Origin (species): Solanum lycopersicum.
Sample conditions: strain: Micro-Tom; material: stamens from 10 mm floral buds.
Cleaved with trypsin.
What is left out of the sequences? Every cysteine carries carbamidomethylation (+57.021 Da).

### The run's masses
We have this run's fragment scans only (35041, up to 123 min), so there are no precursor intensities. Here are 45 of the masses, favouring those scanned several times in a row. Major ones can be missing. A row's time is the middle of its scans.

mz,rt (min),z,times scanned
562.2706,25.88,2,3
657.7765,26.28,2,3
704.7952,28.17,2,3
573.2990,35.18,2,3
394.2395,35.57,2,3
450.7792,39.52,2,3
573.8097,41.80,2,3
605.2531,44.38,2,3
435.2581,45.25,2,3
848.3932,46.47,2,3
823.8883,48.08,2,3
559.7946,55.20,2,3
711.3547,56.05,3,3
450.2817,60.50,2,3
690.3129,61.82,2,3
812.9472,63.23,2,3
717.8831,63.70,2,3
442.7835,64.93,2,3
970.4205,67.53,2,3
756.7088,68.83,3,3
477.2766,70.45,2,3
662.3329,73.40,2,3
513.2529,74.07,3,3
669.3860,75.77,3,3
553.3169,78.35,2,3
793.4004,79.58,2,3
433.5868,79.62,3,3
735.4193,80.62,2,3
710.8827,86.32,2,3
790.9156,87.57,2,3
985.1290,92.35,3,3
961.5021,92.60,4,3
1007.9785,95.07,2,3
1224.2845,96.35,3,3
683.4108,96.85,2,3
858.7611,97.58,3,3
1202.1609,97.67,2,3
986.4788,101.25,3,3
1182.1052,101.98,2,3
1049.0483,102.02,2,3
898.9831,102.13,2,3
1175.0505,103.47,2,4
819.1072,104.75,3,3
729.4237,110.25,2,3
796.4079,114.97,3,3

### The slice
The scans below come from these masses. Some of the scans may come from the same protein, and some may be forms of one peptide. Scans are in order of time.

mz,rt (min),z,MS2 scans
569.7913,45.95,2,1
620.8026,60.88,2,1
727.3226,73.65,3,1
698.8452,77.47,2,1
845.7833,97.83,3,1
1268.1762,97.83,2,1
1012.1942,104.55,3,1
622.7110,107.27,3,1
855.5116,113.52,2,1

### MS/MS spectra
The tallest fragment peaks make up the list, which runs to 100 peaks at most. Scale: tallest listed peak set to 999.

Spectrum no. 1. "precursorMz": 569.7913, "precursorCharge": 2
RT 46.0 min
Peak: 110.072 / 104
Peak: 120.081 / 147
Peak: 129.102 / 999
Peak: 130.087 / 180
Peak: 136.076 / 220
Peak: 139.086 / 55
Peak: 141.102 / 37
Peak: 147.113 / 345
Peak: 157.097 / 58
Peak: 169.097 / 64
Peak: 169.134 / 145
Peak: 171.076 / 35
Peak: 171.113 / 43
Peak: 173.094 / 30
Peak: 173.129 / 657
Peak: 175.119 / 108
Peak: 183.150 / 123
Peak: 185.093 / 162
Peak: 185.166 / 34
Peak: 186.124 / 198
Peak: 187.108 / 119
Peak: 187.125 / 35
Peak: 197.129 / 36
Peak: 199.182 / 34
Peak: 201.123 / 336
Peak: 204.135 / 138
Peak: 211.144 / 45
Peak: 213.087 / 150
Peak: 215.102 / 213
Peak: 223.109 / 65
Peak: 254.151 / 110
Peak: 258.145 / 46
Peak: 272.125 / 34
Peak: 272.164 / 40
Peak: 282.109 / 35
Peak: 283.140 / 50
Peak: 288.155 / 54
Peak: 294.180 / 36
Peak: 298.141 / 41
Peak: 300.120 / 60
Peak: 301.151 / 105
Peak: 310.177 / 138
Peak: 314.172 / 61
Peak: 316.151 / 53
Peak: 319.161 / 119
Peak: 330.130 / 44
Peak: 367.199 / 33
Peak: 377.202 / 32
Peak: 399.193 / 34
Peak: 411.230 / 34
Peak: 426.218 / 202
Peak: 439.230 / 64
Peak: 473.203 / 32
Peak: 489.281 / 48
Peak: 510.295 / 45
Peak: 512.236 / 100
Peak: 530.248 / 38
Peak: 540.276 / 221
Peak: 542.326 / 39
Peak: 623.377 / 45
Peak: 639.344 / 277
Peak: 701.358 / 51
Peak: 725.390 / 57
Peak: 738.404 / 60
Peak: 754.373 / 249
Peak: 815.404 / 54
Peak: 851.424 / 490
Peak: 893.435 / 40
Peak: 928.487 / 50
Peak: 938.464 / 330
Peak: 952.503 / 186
Candidate: SLSPDVTTYR
Reliability: 0.99
Matched peaks: 136.08 = immonium Y, 173.13 = a2, 175.12 = y1, 201.12 = b2, 282.11 = int(SPD-H2O), 288.16 = b3, 298.14 = int(DVT-H2O), 300.12 = int(SPD), 316.15 = int(DVT), 367.20 = b4-H2O, 426.22 = y7²⁺, 439.23 = y3, 540.28 = y4, 639.34 = y5, 754.37 = y6, 851.42 = y7, 938.46 = y8
Likely also present: GKDVDLSIYK (2+), giving 147.11 = y1, 186.12 = b2, 301.15 = b3, 310.18 = y2, 510.30 = y4, 623.38 = y5, 738.40 = y6, 952.50 = y8

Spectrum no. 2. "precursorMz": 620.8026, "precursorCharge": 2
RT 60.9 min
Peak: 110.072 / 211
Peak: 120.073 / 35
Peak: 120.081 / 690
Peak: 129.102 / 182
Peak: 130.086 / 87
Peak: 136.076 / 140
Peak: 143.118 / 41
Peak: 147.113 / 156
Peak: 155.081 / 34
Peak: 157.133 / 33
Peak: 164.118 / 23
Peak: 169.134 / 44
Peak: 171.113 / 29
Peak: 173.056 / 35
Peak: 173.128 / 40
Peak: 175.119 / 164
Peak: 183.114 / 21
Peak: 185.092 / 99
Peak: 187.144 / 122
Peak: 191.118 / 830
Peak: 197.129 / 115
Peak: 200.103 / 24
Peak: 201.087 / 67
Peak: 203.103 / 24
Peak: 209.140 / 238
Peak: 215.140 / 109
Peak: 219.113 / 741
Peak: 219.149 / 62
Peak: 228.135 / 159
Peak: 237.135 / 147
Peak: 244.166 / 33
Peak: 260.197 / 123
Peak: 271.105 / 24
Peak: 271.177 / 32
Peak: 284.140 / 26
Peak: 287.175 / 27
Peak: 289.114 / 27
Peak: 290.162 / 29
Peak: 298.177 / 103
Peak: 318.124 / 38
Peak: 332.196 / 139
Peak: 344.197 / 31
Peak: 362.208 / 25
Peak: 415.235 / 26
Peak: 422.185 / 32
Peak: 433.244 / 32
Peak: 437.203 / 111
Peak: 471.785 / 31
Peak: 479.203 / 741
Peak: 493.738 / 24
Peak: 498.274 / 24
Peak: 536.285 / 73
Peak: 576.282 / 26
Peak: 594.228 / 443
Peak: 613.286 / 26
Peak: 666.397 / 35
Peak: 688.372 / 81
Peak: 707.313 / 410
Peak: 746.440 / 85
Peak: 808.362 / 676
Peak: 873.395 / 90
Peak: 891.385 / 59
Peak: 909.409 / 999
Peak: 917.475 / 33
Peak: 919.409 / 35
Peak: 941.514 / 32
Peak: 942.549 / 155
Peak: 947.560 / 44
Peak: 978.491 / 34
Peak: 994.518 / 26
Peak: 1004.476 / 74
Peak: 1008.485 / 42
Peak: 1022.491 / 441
Candidate: AFLTTLDGSCR
Reliability: 0.99
Matched peaks: 120.08 = immonium F, 173.06 = int(DG), 175.12 = y1, 185.09 = int(TT-H2O), 187.14 = int(LT-CO), 191.12 = a2, 197.13 = int(LT-H2O), 203.10 = int(TT), 215.14 = int(LT), 219.11 = b2, 318.12 = y2-NH3, 332.20 = b3, 344.20 = int(FLT-H2O), 362.21 = int(FLT), 415.24 = b4-H2O, 422.19 = y3, 433.24 = b4, 479.20 = y4, 576.28 = y10-H2O²⁺, 594.23 = y5, 707.31 = y6, 808.36 = y7, 909.41 = y8, 1004.48 = y9-H2O, 1022.49 = y9

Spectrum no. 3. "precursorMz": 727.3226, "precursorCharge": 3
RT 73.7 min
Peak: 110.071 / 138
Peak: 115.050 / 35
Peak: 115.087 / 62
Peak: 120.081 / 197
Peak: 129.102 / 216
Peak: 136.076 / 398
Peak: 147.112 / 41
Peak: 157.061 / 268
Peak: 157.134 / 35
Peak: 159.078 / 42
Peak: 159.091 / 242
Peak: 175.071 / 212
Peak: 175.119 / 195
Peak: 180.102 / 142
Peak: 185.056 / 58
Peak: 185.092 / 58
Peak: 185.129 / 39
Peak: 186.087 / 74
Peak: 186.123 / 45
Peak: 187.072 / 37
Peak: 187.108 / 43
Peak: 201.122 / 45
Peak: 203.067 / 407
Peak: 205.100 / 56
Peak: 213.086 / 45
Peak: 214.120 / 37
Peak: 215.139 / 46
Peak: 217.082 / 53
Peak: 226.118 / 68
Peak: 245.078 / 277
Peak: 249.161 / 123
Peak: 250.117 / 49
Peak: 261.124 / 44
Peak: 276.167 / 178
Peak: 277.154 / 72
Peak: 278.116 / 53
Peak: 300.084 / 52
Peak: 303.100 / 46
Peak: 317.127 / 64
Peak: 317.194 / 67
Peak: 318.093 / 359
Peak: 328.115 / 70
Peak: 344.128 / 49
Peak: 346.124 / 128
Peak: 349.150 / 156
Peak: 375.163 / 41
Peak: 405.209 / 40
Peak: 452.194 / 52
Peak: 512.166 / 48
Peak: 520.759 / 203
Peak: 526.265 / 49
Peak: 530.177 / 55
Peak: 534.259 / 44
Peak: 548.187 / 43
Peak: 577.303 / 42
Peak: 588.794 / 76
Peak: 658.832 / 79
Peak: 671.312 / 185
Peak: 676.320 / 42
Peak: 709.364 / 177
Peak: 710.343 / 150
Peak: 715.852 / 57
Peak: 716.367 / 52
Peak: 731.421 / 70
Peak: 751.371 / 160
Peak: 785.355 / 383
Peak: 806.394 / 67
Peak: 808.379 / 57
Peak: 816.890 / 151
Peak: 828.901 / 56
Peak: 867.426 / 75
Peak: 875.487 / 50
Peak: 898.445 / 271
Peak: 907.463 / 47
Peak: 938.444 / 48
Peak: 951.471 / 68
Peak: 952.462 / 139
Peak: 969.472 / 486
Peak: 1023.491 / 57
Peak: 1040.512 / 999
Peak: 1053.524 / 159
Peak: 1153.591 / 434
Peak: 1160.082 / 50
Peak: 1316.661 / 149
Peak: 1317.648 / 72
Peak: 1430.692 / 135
Candidate: SDDETMANYIAALNHEETR
Reliability: 0.99
Matched peaks: 110.07 = immonium H, 136.08 = immonium Y, 157.13 = int(IA-CO), 175.07 = a2, 175.12 = y1, 185.06 = b2-H2O, 185.13 = int(IA), 186.09 = int(AN), 203.07 = b2, 217.08 = int(DE-CO), 245.08 = int(DE), 249.16 = int(YI-CO), 250.12 = int(NY-CO), 276.17 = y2, 277.15 = int(YI), 278.12 = int(NY), 300.08 = b3-H2O, 317.13 = int(MAN), 318.09 = b3, 328.12 = int(DET-H2O), 346.12 = int(DET), 349.15 = int(ANY), 405.21 = y3, 520.76 = y9²⁺, 530.18 = b5-H2O, 548.19 = b5, 577.30 = y10²⁺, 658.83 = y11²⁺, 671.31 = y5, 715.85 = y12²⁺, 751.37 = y13²⁺, 785.36 = y6, 808.38 = y14-NH3²⁺, 816.89 = y14²⁺, 867.43 = y15²⁺, 898.45 = y7, 951.47 = y8-H2O, 969.47 = y8, 1023.49 = y9-NH3, 1040.51 = y9, 1153.59 = y10, 1316.66 = y11, 1430.69 = y12

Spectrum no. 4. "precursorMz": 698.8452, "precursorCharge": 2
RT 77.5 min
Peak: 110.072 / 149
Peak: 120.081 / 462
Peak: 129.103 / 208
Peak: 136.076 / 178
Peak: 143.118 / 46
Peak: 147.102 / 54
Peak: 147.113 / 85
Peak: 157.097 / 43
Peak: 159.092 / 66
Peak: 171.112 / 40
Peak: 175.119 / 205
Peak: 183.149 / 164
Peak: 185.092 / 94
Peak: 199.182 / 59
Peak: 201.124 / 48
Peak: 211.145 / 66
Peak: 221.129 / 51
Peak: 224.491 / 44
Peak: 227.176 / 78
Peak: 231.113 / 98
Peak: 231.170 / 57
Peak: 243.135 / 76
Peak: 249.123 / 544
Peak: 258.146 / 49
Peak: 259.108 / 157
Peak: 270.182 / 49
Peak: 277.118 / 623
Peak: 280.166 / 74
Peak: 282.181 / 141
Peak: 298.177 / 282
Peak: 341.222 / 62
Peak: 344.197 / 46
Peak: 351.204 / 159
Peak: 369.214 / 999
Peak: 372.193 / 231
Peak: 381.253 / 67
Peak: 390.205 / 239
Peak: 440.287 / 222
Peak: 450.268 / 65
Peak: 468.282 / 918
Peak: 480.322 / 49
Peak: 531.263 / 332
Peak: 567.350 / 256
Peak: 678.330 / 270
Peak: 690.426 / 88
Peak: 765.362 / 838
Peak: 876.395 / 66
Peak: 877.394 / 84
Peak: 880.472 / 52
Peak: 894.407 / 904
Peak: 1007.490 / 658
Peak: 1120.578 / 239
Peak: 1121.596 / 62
Candidate: EFLLESFGNQGR
Reliability: 0.99
Matched peaks: 120.08 = immonium F, 175.12 = y1, 199.18 = int(LL-CO), 227.18 = int(LL), 243.14 = int(LE), 249.12 = a2, 259.11 = b2-H2O, 277.12 = b2, 372.19 = b3-H2O, 390.21 = b3, 531.26 = y5, 678.33 = y6, 765.36 = y7, 876.40 = y8-H2O, 894.41 = y8, 1007.49 = y9, 1120.58 = y10

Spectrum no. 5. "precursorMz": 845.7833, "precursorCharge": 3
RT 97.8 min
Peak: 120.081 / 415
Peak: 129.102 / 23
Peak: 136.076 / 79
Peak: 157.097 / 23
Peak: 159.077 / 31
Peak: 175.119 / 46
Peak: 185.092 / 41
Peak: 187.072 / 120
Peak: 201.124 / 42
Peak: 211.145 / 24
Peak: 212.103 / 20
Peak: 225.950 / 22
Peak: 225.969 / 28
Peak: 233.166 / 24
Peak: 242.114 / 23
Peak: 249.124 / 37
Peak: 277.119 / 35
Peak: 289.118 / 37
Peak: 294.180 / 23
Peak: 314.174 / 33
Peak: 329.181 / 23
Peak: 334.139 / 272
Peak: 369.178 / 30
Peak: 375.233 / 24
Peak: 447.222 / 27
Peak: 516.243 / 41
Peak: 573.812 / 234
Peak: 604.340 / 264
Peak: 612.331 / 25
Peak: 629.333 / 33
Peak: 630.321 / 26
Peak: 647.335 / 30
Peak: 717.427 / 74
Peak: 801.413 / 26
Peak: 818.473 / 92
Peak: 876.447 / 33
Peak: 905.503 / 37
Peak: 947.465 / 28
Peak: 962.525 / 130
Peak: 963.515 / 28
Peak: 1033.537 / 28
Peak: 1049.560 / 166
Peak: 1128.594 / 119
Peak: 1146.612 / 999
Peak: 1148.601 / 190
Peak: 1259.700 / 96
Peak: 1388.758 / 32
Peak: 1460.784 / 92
Candidate: DAFISLTAGSLAELPSGSTIGTASLR
Reliability: 0.99
Matched peaks: 120.08 = immonium F, 157.10 = int(PS-CO), 159.08 = a2, 175.12 = y1, 185.09 = int(PS), 187.07 = b2, 201.12 = int(IS), 211.15 = int(LP), 242.11 = int(PSG), 314.17 = int(LAE), 329.18 = int(AGSL), 334.14 = b3, 375.23 = y3, 447.22 = b4, 516.24 = b5-H2O, 573.81 = y12²⁺, 604.34 = y6, 629.33 = b6-H2O, 647.34 = b6, 717.43 = y7, 801.41 = b8-H2O, 818.47 = y8, 876.45 = b9, 905.50 = y9, 962.53 = y10, 1049.56 = y11, 1128.59 = y12-H2O, 1146.61 = y12, 1259.70 = y13

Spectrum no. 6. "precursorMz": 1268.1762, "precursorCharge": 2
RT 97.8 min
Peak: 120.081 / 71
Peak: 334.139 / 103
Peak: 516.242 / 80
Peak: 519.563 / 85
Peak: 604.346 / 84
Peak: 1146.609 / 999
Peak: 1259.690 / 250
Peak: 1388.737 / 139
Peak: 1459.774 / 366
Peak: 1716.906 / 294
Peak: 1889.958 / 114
Same neutral mass as scan 5, at another charge and at about the same time. The peaks in common include scan 5's b3, y6, y12 and y13.
Candidate: DAFISLTAGSLAELPSGSTIGTASLR
Reliability: 0.90
Matched peaks: 120.08 = immonium F, 334.14 = b3, 516.24 = b5-H2O, 604.35 = y6, 1146.61 = y12, 1259.69 = y13, 1388.74 = y14, 1459.77 = y15, 1716.91 = y18

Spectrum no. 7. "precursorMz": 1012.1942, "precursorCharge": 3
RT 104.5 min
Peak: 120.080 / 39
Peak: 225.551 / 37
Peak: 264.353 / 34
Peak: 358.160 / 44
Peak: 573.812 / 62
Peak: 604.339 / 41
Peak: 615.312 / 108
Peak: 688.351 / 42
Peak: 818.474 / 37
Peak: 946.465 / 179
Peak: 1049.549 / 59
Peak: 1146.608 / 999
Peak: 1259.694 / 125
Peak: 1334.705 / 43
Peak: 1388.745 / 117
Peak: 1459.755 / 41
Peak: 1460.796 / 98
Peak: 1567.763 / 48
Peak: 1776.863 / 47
Against scan 6, this peptide measures about 499.22 Da heavier. Shared peaks include scan 6's y6, y12, y13, y14 and y15.
Candidate: EDVRDAFISLTAGSLAELPSGSTIGTASLR
Reliability: 0.90
Matched peaks: 120.08 = immonium F, 573.81 = y12²⁺, 604.34 = y6, 615.31 = b11-H2O²⁺, 688.35 = b13²⁺, 818.47 = y8, 946.47 = b8, 1049.55 = y11, 1146.61 = y12, 1259.69 = y13, 1388.75 = y14, 1459.76 = y15

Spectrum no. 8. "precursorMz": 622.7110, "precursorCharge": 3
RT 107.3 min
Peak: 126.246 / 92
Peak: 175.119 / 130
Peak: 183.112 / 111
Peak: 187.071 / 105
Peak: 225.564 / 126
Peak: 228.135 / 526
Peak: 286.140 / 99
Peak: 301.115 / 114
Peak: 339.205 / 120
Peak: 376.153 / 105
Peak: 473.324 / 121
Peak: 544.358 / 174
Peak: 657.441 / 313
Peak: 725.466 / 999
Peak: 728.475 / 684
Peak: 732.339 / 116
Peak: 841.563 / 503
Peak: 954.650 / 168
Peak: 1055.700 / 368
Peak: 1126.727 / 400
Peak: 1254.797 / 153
Candidate: LNEGVVQATLLALAGLKR
Reliability: 0.99
Matched peaks: 175.12 = y1, 187.07 = int(EG), 228.14 = b2, 286.14 = int(EGV), 301.12 = int(NEG), 473.32 = y4, 544.36 = y5, 657.44 = y6, 728.48 = y7, 841.56 = y8, 954.65 = y9, 1055.70 = y10, 1126.73 = y11, 1254.80 = y12

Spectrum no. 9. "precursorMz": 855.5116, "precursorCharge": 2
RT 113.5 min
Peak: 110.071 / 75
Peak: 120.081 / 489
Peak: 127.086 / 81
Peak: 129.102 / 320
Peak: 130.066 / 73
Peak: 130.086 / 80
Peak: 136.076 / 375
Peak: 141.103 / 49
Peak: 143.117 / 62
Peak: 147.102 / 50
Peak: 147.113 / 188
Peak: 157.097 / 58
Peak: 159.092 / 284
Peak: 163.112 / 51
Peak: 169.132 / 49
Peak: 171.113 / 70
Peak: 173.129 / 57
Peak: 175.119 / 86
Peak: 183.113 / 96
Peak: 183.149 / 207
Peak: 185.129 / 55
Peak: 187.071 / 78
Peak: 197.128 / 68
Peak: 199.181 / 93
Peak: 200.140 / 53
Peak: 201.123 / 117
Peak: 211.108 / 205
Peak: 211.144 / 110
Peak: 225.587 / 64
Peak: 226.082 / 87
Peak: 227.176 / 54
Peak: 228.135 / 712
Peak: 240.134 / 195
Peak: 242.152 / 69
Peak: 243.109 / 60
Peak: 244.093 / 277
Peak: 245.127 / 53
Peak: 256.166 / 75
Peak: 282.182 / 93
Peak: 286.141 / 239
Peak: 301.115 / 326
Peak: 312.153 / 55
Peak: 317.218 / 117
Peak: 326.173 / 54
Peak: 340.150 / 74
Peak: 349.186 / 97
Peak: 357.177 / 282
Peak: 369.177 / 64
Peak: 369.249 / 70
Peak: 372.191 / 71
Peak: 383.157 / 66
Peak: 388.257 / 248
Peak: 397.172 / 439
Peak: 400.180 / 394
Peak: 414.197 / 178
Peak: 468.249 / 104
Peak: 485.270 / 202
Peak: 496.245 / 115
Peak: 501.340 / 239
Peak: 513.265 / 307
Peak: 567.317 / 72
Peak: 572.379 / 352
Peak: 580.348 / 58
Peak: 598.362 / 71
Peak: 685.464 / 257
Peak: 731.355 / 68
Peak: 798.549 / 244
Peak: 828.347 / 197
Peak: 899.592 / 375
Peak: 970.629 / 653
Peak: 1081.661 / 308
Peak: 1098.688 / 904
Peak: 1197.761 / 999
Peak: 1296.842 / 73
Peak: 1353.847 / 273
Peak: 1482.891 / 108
Compared with scan 8, the neutral mass is about 156.10 Da lighter. Shared peaks include that scan's b2. Shifted by that mass: scan 8's y4 to 317.22 (y3 here), y5 to 388.26 (y4 here), y6 to 501.34 (y5 here), y7 to 572.38 (y6 here), y8 to 685.46 (y7 here).
Candidate: LNEGVVQATLLALAGLK
Reliability: 0.99
Matched peaks: 129.10 = y1-H2O, 130.09 = y1-NH3, 143.12 = int(GL-CO), 147.11 = y1, 157.10 = int(GV), 171.11 = int(GL), 185.13 = int(LA), 187.07 = int(EG), 199.18 = int(LL-CO), 200.14 = a2, 211.11 = b2-NH3, 226.08 = int(NE-H2O), 227.18 = int(LL), 228.14 = b2, 242.15 = int(LAG), 244.09 = int(NE), 256.17 = int(GVV), 286.14 = int(EGV), 301.12 = int(NEG), 317.22 = y3, 340.15 = b3-NH3, 357.18 = b3, 369.25 = int(LALA), 388.26 = y4, 397.17 = b4-NH3, 400.18 = int(NEGV), 414.20 = b4, 485.27 = a5, 496.25 = b5-NH3, 501.34 = y5, 513.27 = b5, 572.38 = y6, 685.46 = y7, 798.55 = y8, 899.59 = y9, 970.63 = y10, 1081.66 = y11-NH3, 1098.69 = y11, 1197.76 = y12, 1296.84 = y13, 1353.85 = y14, 1482.89 = y15

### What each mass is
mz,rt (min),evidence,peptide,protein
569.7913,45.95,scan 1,SLSPDVTTYR,Pentacotripeptide-repeat region of PRORP domain-containing protein (A0A3Q7EQ07)
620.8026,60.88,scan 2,AFLTTLDGSCR,"Porphobilinogen deaminase, chloroplastic (A0A3Q7HGD7)"
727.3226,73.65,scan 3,SDDETMANYIAALNHEETR,"Porphobilinogen deaminase, chloroplastic (A0A3Q7HGD7)"
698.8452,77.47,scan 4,EFLLESFGNQGR,Pentacotripeptide-repeat region of PRORP domain-containing protein (A0A3Q7EQ07)
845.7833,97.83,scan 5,DAFISLTAGSLAELPSGSTIGTASLR,"Porphobilinogen deaminase, chloroplastic (A0A3Q7HGD7)"
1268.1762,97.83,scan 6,DAFISLTAGSLAELPSGSTIGTASLR,"Porphobilinogen deaminase, chloroplastic (A0A3Q7HGD7)"
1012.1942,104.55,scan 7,EDVRDAFISLTAGSLAELPSGSTIGTASLR,"Porphobilinogen deaminase, chloroplastic (A0A3Q7HGD7)"
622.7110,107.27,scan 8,LNEGVVQATLLALAGLKR,"Porphobilinogen deaminase, chloroplastic (A0A3Q7HGD7)"
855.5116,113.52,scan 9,LNEGVVQATLLALAGLK,"Porphobilinogen deaminase, chloroplastic (A0A3Q7HGD7)"

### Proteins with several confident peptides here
- Scans 1 and 4: 2 peptides of Pentacotripeptide-repeat region of PRORP domain-containing protein (LOC101259376, A0A3Q7EQ07). These scans cover residues 423-432 and 537-548 of its 974 residues.
- Scans 2, 3, 5, 6, 7, 8 and 9: 6 peptides of Porphobilinogen deaminase, chloroplastic (LOC101257684, A0A3Q7HGD7). These scans cover residues 158-187, 216-233, 264-282 and 290-300 of its 365 residues.